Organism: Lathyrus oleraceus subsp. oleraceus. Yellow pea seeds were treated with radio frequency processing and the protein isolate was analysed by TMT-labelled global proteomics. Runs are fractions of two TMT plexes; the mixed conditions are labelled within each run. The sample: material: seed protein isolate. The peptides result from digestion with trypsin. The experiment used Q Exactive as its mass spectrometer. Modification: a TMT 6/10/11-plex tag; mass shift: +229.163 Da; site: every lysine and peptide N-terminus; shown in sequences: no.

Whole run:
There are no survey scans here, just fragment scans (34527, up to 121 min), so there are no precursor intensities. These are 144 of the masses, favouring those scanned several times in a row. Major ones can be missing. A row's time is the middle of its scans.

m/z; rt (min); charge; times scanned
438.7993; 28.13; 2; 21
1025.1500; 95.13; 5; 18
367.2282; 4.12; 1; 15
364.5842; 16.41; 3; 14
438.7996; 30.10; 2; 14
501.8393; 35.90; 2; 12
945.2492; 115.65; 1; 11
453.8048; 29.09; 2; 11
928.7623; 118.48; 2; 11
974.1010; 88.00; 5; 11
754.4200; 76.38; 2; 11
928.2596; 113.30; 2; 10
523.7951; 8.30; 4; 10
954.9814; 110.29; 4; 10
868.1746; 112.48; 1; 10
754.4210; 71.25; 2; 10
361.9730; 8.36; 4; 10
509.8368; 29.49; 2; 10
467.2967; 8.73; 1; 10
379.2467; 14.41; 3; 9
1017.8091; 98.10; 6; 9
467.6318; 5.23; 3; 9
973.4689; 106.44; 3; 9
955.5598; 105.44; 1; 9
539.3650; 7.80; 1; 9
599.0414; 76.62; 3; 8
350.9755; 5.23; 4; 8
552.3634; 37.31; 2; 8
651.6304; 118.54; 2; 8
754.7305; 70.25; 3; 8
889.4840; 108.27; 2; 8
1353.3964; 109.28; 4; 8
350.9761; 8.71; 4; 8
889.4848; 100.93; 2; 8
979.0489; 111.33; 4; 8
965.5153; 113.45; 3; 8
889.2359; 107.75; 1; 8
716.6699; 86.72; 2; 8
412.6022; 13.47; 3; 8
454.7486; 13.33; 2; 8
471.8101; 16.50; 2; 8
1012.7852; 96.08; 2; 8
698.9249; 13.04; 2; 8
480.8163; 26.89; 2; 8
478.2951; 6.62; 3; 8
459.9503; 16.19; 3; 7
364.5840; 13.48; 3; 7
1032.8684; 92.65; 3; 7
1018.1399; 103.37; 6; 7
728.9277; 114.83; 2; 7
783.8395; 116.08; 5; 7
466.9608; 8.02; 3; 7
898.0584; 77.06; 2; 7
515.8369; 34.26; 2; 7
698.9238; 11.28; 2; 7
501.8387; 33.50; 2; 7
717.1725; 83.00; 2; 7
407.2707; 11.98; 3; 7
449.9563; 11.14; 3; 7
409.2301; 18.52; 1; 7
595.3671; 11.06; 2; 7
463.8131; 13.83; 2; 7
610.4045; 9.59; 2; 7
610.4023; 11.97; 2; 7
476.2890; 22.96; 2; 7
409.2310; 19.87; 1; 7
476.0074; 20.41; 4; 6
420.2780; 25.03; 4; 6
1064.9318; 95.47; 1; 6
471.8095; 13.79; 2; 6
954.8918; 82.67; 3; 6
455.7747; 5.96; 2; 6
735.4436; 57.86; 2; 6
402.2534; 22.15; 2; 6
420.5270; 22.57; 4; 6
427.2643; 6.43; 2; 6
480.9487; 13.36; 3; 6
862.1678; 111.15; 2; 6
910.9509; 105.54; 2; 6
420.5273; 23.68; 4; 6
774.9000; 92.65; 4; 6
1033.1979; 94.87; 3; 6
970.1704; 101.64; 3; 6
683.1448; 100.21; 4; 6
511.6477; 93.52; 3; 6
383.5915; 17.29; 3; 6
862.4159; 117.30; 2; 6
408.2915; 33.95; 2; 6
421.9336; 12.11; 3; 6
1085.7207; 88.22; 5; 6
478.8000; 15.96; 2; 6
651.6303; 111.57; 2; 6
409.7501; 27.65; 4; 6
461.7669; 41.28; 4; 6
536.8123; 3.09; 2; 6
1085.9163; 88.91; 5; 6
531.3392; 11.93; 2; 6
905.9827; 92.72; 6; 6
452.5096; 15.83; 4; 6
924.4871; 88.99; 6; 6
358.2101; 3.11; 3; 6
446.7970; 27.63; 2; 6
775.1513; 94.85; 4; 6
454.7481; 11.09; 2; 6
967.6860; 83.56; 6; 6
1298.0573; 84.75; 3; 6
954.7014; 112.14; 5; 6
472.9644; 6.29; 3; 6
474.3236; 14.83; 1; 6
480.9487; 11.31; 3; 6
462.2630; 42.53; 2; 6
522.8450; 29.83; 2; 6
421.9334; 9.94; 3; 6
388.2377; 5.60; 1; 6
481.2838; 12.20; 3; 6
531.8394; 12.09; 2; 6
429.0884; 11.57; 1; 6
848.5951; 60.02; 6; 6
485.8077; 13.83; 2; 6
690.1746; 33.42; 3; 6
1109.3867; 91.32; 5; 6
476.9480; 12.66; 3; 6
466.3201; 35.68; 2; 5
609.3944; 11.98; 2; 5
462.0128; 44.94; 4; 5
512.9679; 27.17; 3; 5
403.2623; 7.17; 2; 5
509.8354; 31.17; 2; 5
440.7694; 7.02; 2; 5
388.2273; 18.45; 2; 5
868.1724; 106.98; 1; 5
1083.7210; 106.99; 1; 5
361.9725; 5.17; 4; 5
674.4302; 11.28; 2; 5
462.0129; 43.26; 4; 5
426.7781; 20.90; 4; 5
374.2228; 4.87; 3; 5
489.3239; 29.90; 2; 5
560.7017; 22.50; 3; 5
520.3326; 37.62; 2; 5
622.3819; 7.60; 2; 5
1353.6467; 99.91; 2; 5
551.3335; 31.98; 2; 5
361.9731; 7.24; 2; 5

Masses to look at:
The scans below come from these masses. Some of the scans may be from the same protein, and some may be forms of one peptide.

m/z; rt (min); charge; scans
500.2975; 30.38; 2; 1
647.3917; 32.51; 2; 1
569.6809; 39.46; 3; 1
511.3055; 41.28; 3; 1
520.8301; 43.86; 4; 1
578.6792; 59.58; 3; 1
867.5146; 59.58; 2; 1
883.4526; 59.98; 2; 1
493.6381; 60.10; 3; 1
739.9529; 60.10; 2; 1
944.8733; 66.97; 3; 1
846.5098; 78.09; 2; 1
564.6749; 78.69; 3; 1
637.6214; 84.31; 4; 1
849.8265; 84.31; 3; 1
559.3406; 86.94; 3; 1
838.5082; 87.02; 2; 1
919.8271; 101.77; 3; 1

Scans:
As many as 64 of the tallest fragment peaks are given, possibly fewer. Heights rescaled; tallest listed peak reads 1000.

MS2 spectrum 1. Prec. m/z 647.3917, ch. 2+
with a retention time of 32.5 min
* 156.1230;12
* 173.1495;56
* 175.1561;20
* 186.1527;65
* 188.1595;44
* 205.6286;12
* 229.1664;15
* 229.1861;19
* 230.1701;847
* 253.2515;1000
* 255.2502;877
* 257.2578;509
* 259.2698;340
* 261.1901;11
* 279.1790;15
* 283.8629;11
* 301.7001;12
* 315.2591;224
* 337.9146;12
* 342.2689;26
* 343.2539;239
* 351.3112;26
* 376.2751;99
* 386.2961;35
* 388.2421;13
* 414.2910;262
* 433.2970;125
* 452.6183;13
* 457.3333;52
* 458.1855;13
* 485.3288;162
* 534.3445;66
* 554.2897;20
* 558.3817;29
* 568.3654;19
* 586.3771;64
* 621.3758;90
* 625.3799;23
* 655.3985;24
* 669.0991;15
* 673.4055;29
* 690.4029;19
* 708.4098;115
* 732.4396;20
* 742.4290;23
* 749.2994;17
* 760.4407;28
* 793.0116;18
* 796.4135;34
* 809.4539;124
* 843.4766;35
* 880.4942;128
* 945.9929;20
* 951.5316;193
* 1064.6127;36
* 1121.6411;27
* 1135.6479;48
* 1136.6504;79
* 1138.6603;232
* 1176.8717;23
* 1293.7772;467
Peaks accounted for:
y1 +K: 376.28
y2 +G: 433.30
y3 +T: 534.34
y4 +S: 621.38
y5 +S: 708.41
y6 +T: 809.45
y7 +A: 880.49
y8 +A: 951.53
b1 +I: 343.25
b2 +A: 414.29
b3 +A: 485.33
b4 +T: 586.38
b5 +S: 673.41
b6 +S: 760.44
y5-H2O: 690.40
b4-H2O: 568.37
b5-H2O: 655.40
b6-H2O: 742.43
b7-H2O: 843.48
a1: 315.26
a2: 386.30
a3: 457.33
a4: 558.38
a6: 732.44
precursor: 1293.78
intact tag: 230.17
Call: IAATSSTGK - very high

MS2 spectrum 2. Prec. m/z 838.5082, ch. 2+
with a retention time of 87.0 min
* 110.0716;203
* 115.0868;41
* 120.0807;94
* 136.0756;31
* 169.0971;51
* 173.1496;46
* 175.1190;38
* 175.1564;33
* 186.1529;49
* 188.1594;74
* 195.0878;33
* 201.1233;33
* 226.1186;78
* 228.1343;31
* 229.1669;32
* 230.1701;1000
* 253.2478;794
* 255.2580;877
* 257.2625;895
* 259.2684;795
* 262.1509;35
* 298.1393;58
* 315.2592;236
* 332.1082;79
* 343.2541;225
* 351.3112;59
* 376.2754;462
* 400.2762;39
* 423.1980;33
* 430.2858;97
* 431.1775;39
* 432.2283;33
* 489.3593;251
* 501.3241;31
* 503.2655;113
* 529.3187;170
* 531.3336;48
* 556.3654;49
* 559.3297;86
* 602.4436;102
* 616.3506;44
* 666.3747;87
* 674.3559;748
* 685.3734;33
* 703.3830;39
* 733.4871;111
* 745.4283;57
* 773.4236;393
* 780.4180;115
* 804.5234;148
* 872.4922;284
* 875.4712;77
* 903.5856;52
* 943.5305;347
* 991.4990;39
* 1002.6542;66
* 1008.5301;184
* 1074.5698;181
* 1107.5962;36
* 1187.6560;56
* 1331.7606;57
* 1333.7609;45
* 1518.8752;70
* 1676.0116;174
Peaks accounted for:
y1 +K: 376.28
y2 +L: 489.36
y3 +L: 602.44
y4 +M: 733.49
y5 +A: 804.52
y6 +V: 903.59
y7 +V: 1002.65
y10 +SED: 1333.76
b1 +I: 343.25
b2 +S: 430.29
b3 +E: 559.33
b4 +D: 674.36
b5 +V: 773.42
b6 +V: 872.49
b7 +A: 943.53
b8 +M: 1074.57
b9 +L: 1187.66
a1: 315.26
a3: 531.33
a5: 745.43
precursor: 1676.01
int SED: 332.11
int SEDV: 431.18
intact tag: 230.17
Call: ISEDVVAMLLK - very high

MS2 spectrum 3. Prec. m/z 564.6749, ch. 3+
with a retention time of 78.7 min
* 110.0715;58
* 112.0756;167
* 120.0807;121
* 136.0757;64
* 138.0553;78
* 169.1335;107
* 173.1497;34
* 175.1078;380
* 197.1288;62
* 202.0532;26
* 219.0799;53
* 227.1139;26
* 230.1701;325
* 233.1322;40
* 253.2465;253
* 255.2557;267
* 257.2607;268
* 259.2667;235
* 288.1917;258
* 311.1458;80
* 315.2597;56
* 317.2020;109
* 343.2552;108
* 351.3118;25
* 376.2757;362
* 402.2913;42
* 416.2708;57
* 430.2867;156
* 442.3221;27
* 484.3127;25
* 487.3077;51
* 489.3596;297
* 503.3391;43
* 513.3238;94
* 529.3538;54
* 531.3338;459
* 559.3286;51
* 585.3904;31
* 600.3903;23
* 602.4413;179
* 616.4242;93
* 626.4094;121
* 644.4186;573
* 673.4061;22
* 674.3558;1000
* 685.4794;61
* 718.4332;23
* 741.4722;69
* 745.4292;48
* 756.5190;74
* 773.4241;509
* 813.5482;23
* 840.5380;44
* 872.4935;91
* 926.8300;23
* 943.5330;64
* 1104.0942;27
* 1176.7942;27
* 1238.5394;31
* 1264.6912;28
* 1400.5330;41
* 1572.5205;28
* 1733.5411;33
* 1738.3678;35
Against scan 2, the neutral mass is about 16.00 Da heavier. Recurring here: that scan's b3, b4, b5, b6, b7, y1, y2 and y3.
Peaks accounted for:
y1 +K: 376.28
y2 +L: 489.36
y3 +L: 602.44
b1 +I: 343.26
b2 +S: 430.29
b3 +E: 559.33
b4 +D: 674.36
b5 +V: 773.42
b6 +V: 872.49
b7 +A: 943.53
y4-CH4SO: 685.48
y5-CH4SO: 756.52
a1: 315.26
a2: 402.29
a3: 531.33
a5: 745.43
int AM(ox): 219.08
intact tag: 230.17
Call: ISEDVVAM(ox)LLK - very high

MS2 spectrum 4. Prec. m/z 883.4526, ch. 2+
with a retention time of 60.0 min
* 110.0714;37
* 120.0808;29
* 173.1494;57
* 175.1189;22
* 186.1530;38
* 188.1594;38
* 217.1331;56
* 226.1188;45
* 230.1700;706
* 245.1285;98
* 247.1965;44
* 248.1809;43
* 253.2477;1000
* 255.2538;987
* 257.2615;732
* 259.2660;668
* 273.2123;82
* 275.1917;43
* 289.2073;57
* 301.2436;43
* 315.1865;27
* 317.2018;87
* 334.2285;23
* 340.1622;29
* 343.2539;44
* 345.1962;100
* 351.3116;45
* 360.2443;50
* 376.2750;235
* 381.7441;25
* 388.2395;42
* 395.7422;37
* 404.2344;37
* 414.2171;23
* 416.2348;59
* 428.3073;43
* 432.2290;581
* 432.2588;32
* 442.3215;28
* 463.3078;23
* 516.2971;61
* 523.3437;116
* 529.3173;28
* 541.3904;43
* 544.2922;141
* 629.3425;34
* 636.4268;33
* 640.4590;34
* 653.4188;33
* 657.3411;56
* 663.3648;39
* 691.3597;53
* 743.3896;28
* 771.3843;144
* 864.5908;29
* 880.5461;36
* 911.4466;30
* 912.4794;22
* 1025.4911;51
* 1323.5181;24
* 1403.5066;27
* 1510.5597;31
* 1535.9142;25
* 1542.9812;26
Peaks accounted for:
y1 +K: 376.28
y2 +S: 463.31
y6: 912.48
b1 +D: 345.20
b2 +A: 416.23
b3 +Q: 544.29
b4 +F: 691.36
b6 +YG: 911.45
b7 +N: 1025.49
a1: 317.20
a2: 388.24
a3: 516.30
a4: 663.36
imm F: 120.08
intact tag: 230.17
Call: DAQFYGNMFSK - high

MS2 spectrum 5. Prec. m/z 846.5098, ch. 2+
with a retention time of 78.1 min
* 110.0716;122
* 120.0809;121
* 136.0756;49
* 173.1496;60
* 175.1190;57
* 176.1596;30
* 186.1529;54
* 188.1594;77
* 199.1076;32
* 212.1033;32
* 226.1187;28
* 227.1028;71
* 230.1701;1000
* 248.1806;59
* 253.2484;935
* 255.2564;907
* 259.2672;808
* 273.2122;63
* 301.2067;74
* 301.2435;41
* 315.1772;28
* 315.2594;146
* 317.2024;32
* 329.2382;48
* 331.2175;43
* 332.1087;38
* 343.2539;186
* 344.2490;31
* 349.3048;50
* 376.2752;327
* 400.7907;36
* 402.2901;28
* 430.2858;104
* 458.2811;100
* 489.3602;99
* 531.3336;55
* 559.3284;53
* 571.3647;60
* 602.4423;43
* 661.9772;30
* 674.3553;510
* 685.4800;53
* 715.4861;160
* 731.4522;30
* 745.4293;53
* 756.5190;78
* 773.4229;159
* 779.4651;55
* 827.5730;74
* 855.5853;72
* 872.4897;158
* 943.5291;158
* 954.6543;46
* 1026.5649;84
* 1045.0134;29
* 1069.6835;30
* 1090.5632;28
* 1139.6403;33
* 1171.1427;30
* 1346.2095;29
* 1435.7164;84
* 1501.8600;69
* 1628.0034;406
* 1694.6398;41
Same neutral mass as scan 3, at another charge. The peaks in common include that scan's b3, b4, b5, b6, b7, y1, y2 and y3.
Peaks accounted for:
y1 +K: 376.28
y2 +L: 489.36
y3 +L: 602.44
b1 +I: 343.25
b2 +S: 430.29
b3 +E: 559.33
b4 +D: 674.36
b5 +V: 773.42
b6 +V: 872.49
b7 +A: 943.53
b8 +M(ox): 1090.56
y4-CH4SO: 685.48
y5-CH4SO: 756.52
y6-CH4SO: 855.59
y7-CH4SO: 954.65
y8-CH4SO: 1069.68
b8-CH4SO: 1026.56
a1: 315.26
a2: 402.29
a3: 531.33
a5: 745.43
int SED: 332.11
intact tag: 230.17
Call: ISEDVVAM(ox)LLK - very high

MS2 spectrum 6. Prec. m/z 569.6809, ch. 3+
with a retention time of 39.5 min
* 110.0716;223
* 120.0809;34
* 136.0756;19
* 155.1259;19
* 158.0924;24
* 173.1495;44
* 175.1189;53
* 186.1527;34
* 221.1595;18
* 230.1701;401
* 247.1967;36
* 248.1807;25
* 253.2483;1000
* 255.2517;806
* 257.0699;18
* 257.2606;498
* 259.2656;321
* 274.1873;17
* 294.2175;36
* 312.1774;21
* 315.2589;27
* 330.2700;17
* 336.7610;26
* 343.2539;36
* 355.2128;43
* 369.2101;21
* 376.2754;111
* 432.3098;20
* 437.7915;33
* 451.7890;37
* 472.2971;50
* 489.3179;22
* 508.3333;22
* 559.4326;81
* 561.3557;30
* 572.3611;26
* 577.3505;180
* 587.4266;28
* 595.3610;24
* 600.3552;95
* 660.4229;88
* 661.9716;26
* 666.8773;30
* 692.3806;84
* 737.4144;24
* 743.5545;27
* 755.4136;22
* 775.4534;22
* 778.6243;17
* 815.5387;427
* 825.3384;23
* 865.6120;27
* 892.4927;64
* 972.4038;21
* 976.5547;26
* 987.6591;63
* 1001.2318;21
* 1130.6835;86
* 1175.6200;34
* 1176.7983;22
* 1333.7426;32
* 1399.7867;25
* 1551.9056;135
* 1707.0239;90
Peaks accounted for:
y1 +K: 376.28
y3 +SN: 577.35
y4 +D: 692.38
y6 +SL: 892.49
b1 +K: 587.43
b1++: 294.22
b3 +LD: 815.54
b4++ +S: 451.79
b5++ +L: 508.33
b6 +D: 1130.68
b7-H2O++: 600.36
a1: 559.43
precursor: 1707.02
intact tag: 230.17
Call: KLDSLDSNK - very high

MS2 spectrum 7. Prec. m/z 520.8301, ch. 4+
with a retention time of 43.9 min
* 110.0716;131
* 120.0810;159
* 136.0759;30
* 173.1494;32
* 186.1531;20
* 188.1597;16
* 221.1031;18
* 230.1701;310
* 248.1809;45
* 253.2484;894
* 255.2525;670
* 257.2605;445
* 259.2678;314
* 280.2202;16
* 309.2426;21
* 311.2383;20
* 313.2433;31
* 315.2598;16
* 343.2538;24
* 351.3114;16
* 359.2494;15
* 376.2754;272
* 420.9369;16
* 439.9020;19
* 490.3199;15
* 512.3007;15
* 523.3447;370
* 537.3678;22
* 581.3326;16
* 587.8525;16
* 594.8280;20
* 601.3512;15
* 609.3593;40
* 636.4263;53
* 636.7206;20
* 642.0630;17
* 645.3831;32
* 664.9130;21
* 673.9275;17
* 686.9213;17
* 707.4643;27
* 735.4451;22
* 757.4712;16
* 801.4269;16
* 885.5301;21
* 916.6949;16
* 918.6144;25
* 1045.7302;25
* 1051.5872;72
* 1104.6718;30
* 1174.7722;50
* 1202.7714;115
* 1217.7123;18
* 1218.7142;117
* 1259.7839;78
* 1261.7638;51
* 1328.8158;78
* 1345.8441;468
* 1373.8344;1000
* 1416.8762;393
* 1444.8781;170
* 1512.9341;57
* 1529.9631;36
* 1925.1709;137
Peaks accounted for:
y1 +K: 376.28
y2 +F: 523.34
y3 +L: 636.43
y4 +A: 707.46
b3++ +KKE: 537.37
b4 +E: 1202.77
b5 +G: 1259.78
b6 +N: 1373.83
b7 +A: 1444.88
y1-NH3: 359.25
a2: 916.69
a3: 1045.73
a4: 1174.77
a6: 1345.84
a7: 1416.88
imm F: 120.08
intact tag: 230.17
Call: KKEEGNALFK - very high

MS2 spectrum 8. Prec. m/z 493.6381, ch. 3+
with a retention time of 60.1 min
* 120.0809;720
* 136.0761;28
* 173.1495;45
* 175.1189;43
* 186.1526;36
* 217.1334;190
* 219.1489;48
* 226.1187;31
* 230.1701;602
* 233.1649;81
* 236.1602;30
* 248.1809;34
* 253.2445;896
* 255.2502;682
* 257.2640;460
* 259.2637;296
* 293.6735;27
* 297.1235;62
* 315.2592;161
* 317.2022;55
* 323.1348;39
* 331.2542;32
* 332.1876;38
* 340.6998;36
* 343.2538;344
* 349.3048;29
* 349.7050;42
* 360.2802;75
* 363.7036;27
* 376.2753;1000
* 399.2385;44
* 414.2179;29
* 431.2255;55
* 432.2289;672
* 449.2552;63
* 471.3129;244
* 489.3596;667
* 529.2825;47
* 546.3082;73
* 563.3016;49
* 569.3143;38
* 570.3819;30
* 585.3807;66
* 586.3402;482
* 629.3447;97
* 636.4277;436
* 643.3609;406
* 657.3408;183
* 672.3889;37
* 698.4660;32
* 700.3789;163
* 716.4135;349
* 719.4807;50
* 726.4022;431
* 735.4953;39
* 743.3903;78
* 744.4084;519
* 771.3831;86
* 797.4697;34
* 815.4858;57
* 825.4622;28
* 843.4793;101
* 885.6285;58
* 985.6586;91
Peaks accounted for:
y1 +K: 376.28
y2 +L: 489.36
y3 +F: 636.43
y4 +V: 735.50
b1 +L: 343.25
b2 +Q: 471.31
b3 +D: 586.34
b4 +G: 643.36
b5 +T: 744.41
b6 +V: 843.48
b3-NH3: 569.31
b5-H2O: 726.40
b6-H2O: 825.46
a1: 315.26
a5: 716.41
a6: 815.49
imm F: 120.08
intact tag: 230.17
Call: LQDGTVFLK - very high

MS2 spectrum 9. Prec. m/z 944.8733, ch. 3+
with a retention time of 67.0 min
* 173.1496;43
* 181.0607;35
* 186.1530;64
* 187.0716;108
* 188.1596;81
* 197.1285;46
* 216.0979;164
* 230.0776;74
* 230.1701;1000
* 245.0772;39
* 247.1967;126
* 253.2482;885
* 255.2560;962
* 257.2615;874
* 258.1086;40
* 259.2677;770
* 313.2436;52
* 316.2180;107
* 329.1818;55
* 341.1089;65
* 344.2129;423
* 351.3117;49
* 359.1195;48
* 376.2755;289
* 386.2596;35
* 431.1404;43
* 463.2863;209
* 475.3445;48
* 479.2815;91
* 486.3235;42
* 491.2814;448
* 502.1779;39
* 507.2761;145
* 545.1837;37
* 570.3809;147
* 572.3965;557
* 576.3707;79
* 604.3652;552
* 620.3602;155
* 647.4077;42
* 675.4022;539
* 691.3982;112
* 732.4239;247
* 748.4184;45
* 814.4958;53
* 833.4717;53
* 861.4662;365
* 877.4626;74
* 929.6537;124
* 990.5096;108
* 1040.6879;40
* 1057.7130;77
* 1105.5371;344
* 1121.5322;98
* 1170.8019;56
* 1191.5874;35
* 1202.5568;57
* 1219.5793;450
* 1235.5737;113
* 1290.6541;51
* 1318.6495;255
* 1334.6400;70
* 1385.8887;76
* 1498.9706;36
Peaks accounted for: none
Call: unidentified

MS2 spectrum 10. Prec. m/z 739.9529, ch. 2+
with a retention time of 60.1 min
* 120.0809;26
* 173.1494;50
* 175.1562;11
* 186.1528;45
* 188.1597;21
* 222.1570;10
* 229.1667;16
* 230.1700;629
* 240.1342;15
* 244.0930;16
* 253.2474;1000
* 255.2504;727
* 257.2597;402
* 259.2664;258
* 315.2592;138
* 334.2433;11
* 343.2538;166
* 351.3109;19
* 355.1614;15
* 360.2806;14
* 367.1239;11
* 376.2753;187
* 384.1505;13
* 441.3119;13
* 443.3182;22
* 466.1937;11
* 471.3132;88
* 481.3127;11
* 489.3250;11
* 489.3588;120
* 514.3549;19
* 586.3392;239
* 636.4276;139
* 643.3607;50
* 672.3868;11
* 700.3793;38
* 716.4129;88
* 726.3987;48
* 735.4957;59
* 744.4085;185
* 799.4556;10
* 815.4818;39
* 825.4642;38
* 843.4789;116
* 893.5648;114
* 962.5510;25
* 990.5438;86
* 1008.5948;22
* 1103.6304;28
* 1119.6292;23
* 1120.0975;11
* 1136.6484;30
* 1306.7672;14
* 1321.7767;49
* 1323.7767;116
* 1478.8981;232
The same neutral mass as scan 8, in a different charge state and at about the same time. Shared peaks include that scan's b3, b4, b5, b6, y1, y2, y3 and y4.
Peaks accounted for:
y1 +K: 376.28
y2 +L: 489.36
y3 +F: 636.43
y4 +V: 735.50
y6 +GT: 893.56
y7 +D: 1008.59
y8 +Q: 1136.65
b1 +L: 343.25
b2 +Q: 471.31
b3 +D: 586.34
b4 +G: 643.36
b5 +T: 744.41
b6 +V: 843.48
b7 +F: 990.54
b8 +L: 1103.63
y8-NH3: 1119.63
b5-H2O: 726.40
b6-H2O: 825.46
a1: 315.26
a2: 443.32
a5: 716.41
a6: 815.48
a7: 962.55
precursor: 1478.90
imm F: 120.08
intact tag: 230.17
Call: LQDGTVFLK - very high

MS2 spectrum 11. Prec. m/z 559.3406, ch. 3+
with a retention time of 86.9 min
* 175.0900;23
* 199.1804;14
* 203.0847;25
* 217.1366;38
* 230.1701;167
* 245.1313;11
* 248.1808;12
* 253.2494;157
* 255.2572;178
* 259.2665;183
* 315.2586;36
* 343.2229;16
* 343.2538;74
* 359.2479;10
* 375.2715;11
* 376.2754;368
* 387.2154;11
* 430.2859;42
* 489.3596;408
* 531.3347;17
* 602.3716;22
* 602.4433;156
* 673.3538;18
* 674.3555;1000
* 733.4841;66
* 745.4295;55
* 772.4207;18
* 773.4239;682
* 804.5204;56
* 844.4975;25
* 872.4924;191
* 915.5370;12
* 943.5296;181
The same neutral mass as scan 2, at another charge and at about the same time. Recurring here: scan 2's b5, b6, b7, y1, y2, y3, y4 and y5.
Peaks accounted for:
y1 +K: 376.28
y2 +L: 489.36
y3 +L: 602.44
y4 +M: 733.48
y5 +A: 804.52
b1 +I: 343.25
b2 +S: 430.29
b4 +ED: 674.36
b5 +V: 773.42
b6 +V: 872.49
b7 +A: 943.53
y1-NH3: 359.25
a1: 315.26
a3: 531.33
a5: 745.43
a6: 844.50
a7: 915.54
int AM-CO: 175.09
int AM: 203.08
int ML-CO: 217.14
int ML: 245.13
intact tag: 230.17
Call: ISEDVVAMLLK - very high

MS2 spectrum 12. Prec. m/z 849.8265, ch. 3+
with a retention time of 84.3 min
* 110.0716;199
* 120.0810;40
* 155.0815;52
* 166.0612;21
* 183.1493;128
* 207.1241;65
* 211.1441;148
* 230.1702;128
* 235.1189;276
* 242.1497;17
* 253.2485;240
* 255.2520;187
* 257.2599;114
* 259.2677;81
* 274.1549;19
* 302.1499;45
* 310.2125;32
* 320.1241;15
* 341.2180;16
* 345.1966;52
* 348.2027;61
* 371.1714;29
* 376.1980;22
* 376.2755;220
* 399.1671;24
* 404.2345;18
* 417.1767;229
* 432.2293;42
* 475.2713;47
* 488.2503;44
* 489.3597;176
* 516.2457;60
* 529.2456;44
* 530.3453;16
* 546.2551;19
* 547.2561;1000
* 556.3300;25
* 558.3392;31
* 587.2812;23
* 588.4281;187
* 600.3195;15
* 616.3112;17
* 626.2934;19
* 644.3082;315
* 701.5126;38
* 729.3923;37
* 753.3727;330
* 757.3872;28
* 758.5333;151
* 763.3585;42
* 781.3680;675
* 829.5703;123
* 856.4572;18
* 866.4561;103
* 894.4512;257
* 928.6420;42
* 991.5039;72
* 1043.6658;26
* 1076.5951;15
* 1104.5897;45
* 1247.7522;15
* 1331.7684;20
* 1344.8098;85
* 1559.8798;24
Peaks accounted for:
y1 +K: 376.28
y2 +I: 489.36
y3 +V: 588.43
y4 +I: 701.51
y5 +G: 758.53
y6 +A: 829.57
y7 +V: 928.64
y8 +D: 1043.67
y10 +GF: 1247.75
y11 +P: 1344.81
b1 +D: 345.20
b2 +S: 432.23
b3 +D: 547.26
b4 +P: 644.31
b5 +H: 781.37
b6 +L: 894.45
b7 +P: 991.50
b8 +I: 1104.59
b3-H2O: 529.25
b4-H2O: 626.29
b5-H2O: 763.36
a2: 404.23
a4: 616.31
a5: 753.37
a6: 866.46
a8: 1076.60
int PG: 155.08
int LP-CO: 183.15
int PH-CO: 207.12
int LP: 211.14
int PH: 235.12
int AGI: 242.15
int PGF: 302.15
int PIV: 310.21
int GFD: 320.12
int VAGI: 341.22
int PHL: 348.20
int PGFD: 417.18
int PGFDV: 516.25
int PHLPI: 558.34
int PGFDVA: 587.28
imm H: 110.07
imm F: 120.08
intact tag: 230.17
Call: DSDPHLPIVPGFDVAGIVIK - very high

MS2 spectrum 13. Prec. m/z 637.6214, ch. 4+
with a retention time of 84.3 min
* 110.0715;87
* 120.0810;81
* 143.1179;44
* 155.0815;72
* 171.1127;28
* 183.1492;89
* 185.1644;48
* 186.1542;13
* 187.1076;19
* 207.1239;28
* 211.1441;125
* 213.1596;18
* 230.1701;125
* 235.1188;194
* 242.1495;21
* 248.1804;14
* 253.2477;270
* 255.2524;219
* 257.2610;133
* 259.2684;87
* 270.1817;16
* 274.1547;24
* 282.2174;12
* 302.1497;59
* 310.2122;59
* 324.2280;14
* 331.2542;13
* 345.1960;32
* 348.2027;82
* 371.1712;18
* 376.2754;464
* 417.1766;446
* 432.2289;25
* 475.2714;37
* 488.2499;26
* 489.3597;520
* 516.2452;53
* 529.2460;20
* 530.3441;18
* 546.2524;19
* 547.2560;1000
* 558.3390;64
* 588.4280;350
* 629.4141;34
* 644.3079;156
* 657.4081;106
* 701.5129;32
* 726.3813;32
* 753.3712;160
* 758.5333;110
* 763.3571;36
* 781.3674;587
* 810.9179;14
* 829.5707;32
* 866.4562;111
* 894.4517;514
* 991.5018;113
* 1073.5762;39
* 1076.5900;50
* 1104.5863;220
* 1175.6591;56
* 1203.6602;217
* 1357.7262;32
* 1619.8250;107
The same neutral mass as scan 12, in a different charge state and at about the same time. The peaks in common include that scan's b7, b8, y1, y2, y3, y4, y5 and y6.
Peaks accounted for:
y1 +K: 376.28
y2 +I: 489.36
y3 +V: 588.43
y4 +I: 701.51
y5 +G: 758.53
y6 +A: 829.57
b1 +D: 345.20
b2 +S: 432.23
b3 +D: 547.26
b4 +P: 644.31
b5 +H: 781.37
b6 +L: 894.45
b7 +P: 991.50
b8 +I: 1104.59
b9 +V: 1203.66
b11 +PG: 1357.73
b13 +FD: 1619.83
b3-H2O: 529.25
b5-H2O: 763.36
a5: 753.37
a6: 866.46
a8: 1076.59
a9: 1175.66
int VA-CO: 143.12
int PG: 155.08
int VA: 171.11
int LP-CO: 183.15
int IV-CO: 185.16
int PH-CO: 207.12
int LP: 211.14
int IV: 213.16
int PH: 235.12
int AGI: 242.15
int GIV: 270.18
int PGF: 302.15
int PIV: 310.21
int LPI: 324.23
int PHL: 348.20
int PGFD: 417.18
int PGFDV: 516.25
int PHLPI: 558.34
int PHLPIV: 657.41
imm H: 110.07
imm F: 120.08
intact tag: 230.17
Call: DSDPHLPIVPGFDVAGIVIK - very high

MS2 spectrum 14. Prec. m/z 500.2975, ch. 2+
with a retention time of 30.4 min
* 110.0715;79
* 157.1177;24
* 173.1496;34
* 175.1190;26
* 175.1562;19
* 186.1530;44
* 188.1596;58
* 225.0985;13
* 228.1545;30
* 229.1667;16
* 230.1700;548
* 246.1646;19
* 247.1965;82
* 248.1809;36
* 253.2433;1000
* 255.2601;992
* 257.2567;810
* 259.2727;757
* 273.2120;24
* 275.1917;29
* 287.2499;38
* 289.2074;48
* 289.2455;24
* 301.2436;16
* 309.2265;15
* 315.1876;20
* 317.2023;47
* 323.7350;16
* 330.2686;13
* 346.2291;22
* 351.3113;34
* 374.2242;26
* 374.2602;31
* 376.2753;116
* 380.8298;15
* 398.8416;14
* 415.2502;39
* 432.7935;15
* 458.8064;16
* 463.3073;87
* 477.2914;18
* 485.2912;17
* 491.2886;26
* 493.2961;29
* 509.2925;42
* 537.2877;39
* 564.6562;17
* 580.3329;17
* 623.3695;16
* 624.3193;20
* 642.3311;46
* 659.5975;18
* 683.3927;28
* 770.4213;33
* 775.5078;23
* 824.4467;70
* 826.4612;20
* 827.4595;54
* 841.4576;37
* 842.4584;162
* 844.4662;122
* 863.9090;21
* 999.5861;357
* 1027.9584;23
Peaks accounted for: none
Call: none found

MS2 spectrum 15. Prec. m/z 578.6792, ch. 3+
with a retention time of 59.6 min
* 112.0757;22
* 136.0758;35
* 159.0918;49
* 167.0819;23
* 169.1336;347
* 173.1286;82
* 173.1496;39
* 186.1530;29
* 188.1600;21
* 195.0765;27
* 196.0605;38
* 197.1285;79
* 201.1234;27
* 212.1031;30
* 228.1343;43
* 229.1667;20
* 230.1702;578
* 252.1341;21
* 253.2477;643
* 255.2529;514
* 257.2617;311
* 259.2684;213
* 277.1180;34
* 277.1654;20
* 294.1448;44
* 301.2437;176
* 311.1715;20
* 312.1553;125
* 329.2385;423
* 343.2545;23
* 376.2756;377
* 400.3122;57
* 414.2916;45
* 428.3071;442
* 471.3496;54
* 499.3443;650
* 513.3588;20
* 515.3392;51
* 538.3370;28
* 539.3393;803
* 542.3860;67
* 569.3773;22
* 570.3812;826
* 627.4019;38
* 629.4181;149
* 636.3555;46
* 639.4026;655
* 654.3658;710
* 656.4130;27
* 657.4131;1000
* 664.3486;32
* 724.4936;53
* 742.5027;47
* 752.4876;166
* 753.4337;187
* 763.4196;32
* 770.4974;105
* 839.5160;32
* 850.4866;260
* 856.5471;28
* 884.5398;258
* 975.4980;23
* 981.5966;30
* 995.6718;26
Peaks accounted for:
y1 +K: 376.28
y2 +Y: 539.34
y3 +D: 654.37
y4 +V: 753.43
y5 +P: 850.49
b1 +V: 329.24
b2 +V: 428.31
b3 +A: 499.34
b4 +A: 570.38
b5 +S: 657.41
b6 +I: 770.50
b7 +N: 884.54
b8 +P: 981.60
y3-H2O: 636.36
b5-H2O: 639.40
b6-H2O: 752.49
a1: 301.24
a2: 400.31
a3: 471.35
a4: 542.39
a5: 629.42
a6: 742.50
a7: 856.55
int PV-CO: 169.13
int SI-CO: 173.13
int PV: 197.13
int SI: 201.12
int NP: 212.10
int IN: 228.13
int NPV: 311.17
int PVD: 312.16
imm Y: 136.08
intact tag: 230.17
Call: VVAASINPVDYK - very high

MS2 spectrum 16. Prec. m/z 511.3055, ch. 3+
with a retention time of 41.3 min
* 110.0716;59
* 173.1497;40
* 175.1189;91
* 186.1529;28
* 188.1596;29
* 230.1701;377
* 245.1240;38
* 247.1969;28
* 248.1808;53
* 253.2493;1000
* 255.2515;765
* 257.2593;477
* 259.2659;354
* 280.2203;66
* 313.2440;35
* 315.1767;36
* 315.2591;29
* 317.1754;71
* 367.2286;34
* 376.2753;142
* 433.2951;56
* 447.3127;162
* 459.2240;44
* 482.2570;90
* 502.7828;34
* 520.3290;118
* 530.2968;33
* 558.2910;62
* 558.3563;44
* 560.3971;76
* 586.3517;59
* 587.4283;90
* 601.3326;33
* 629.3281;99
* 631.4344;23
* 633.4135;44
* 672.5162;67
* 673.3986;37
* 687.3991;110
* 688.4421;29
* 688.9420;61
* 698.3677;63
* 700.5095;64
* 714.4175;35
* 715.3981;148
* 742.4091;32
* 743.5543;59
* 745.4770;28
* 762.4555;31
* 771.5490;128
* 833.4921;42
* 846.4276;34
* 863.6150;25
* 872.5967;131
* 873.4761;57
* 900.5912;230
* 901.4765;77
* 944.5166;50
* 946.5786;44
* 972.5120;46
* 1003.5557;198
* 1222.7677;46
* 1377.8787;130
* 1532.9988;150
Peaks accounted for:
y1 +K: 376.28
y2 +A: 447.31
y3 +L: 560.40
y4 +A: 631.43
b3 +RAE: 586.35
b4 +E: 715.40
b5 +W: 901.48
b6 +A: 972.51
b4-NH3: 698.37
a3: 558.36
a4: 687.40
a5: 873.48
a6: 944.52
intact tag: 230.17
Call: RAEEWALAK - high
Looks chimeric with: KLAEISGK, charge 3, m/z 511.67; its peaks: y2 433.30, y3 520.33, y4 633.41, b2 700.51, y5 762.46, b3 771.55, y6 833.49, b4 900.59, y7 946.58

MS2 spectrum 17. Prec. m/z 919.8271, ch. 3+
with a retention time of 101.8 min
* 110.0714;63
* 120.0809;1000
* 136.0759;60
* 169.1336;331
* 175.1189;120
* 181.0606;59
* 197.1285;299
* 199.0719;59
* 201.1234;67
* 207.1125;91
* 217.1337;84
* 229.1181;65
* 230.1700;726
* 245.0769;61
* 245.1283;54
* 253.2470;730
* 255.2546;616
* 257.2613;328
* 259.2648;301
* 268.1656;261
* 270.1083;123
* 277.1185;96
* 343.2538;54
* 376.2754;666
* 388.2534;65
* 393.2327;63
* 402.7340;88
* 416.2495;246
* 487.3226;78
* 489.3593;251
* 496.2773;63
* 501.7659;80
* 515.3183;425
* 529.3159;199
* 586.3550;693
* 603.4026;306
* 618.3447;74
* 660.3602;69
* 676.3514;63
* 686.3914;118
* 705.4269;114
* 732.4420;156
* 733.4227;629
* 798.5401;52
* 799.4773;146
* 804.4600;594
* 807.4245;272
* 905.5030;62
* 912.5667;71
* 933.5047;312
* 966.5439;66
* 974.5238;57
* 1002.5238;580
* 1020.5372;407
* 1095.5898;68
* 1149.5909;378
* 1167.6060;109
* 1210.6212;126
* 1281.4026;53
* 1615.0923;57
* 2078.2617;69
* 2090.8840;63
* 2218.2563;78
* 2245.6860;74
Peaks accounted for:
y1 +K: 376.28
y2 +L: 489.36
y3 +N: 603.40
y4 +E: 732.44
y6 +SF: 966.54
y7 +E: 1095.59
y8 +D: 1210.62
b1 +W: 416.25
b2 +V: 515.32
b3 +A: 586.36
b4 +F: 733.42
b5 +A: 804.46
b6 +E: 933.50
b7 +S: 1020.54
b8 +F: 1167.61
b7-H2O: 1002.52
b8-H2O: 1149.59
a1: 388.25
a2: 487.32
a4: 705.43
a6: 905.50
int PV-CO: 169.13
int PV: 197.13
int LD-CO: 201.12
int FP-CO: 217.13
int LD: 229.12
int DE: 245.08
int FP: 245.13
int PVA: 268.17
int FE: 277.12
int PVALD: 496.28
imm F: 120.08
intact tag: 230.17
Call: WVAFAESFPVALDESFENLK - very high

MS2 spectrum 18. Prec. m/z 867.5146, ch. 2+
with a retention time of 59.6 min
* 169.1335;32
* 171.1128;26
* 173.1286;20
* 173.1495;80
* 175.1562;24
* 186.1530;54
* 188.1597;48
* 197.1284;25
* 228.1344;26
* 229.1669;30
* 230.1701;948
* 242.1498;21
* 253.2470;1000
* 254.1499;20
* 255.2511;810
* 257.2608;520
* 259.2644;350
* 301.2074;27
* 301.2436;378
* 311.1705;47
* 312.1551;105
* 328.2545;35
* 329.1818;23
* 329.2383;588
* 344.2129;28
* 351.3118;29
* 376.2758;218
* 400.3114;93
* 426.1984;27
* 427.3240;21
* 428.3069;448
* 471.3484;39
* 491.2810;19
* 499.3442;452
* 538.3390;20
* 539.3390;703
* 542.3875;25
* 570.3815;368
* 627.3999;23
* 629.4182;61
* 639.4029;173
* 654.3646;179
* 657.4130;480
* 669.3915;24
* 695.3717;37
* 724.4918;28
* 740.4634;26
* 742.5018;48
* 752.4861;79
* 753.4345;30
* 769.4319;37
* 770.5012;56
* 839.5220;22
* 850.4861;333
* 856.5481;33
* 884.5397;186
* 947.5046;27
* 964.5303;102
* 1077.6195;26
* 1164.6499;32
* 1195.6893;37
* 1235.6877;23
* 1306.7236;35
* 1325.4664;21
The same neutral mass as scan 15, at another charge and at about the same time. Shared peaks include scan 15's b5, b6, b7, y1, y2, y3, y4 and y5.
Peaks accounted for:
y1 +K: 376.28
y2 +Y: 539.34
y3 +D: 654.36
y4 +V: 753.43
y5 +P: 850.49
y6 +N: 964.53
y7 +I: 1077.62
y8 +S: 1164.65
y9 +A: 1235.69
y10 +A: 1306.72
b1 +V: 329.24
b2 +V: 428.31
b3 +A: 499.34
b4 +A: 570.38
b5 +S: 657.41
b6 +I: 770.50
b7 +N: 884.54
b10 +PVD: 1195.69
y6-NH3: 947.50
b5-H2O: 639.40
b6-H2O: 752.49
a1: 301.24
a2: 400.31
a3: 471.35
a4: 542.39
a5: 629.42
a6: 742.50
a7: 856.55
int PV-CO: 169.13
int VA: 171.11
int PV: 197.13
int IN: 228.13
int VAA: 242.15
int NPV: 311.17
int PVD: 312.16
int VAAS: 329.18
int NPVD: 426.20
intact tag: 230.17
Call: VVAASINPVDYK - very high

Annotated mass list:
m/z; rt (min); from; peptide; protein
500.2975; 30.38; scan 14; unassigned; -
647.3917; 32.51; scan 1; IAATSSTGK; Enoyl reductase (ER) domain-containing protein (A0A9D5BI80)
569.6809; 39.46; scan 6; KLDSLDSNK; peptidylprolyl isomerase (A0A9D4XQM5)
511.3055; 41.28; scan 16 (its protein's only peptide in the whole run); RAEEWALAK; 60S ribosomal protein L7-4 (A0A9D4VZF6) (rests on one peptide)
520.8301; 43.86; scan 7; KKEEGNALFK; peptidylprolyl isomerase (A0A9D4XQM5)
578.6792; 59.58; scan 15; VVAASINPVDYK; Enoyl reductase (ER) domain-containing protein (A0A9D5BI80)
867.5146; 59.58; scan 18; VVAASINPVDYK; Enoyl reductase (ER) domain-containing protein (A0A9D5BI80)
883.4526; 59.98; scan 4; DAQFYGNMFSK; peptidylprolyl isomerase (A0A9D4XQM5)
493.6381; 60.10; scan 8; LQDGTVFLK; a variant or close relative of peptidylprolyl isomerase (A0A9D4XQM5)
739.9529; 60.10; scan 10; LQDGTVFLK; a variant or close relative of peptidylprolyl isomerase (A0A9D4XQM5)
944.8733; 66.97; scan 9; unassigned; -
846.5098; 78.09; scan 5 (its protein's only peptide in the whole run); ISEDVVAM(ox)LLK; V-type proton ATPase subunit G (A0A9D4W3V5) (rests on one peptide)
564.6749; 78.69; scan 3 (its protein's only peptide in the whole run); ISEDVVAM(ox)LLK; V-type proton ATPase subunit G (A0A9D4W3V5) (rests on one peptide)
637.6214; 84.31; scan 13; DSDPHLPIVPGFDVAGIVIK; Enoyl reductase (ER) domain-containing protein (A0A9D5BI80)
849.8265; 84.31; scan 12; DSDPHLPIVPGFDVAGIVIK; Enoyl reductase (ER) domain-containing protein (A0A9D5BI80)
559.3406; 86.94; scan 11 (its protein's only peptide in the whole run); ISEDVVAMLLK; V-type proton ATPase subunit G (A0A9D4W3V5) (rests on one peptide)
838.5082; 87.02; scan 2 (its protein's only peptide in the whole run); ISEDVVAMLLK; V-type proton ATPase subunit G (A0A9D4W3V5) (rests on one peptide)
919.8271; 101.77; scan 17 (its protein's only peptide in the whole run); WVAFAESFPVALDESFENLK; tRNA-binding domain-containing protein (A0A9D4WPD3) (rests on one peptide)

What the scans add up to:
- Scans 1, 12, 13, 15 and 18: 3 peptides of Enoyl reductase (ER) domain-containing protein (KIW84_012628, A0A9D5BI80). These scans cover residues 54-65, 73-92 and 198-206 of its 328 residues.
- Scans 4, 6, 7, 8 and 10: 4 peptides of peptidylprolyl isomerase (KIW84_046116, A0A9D4XQM5) or of its close relatives.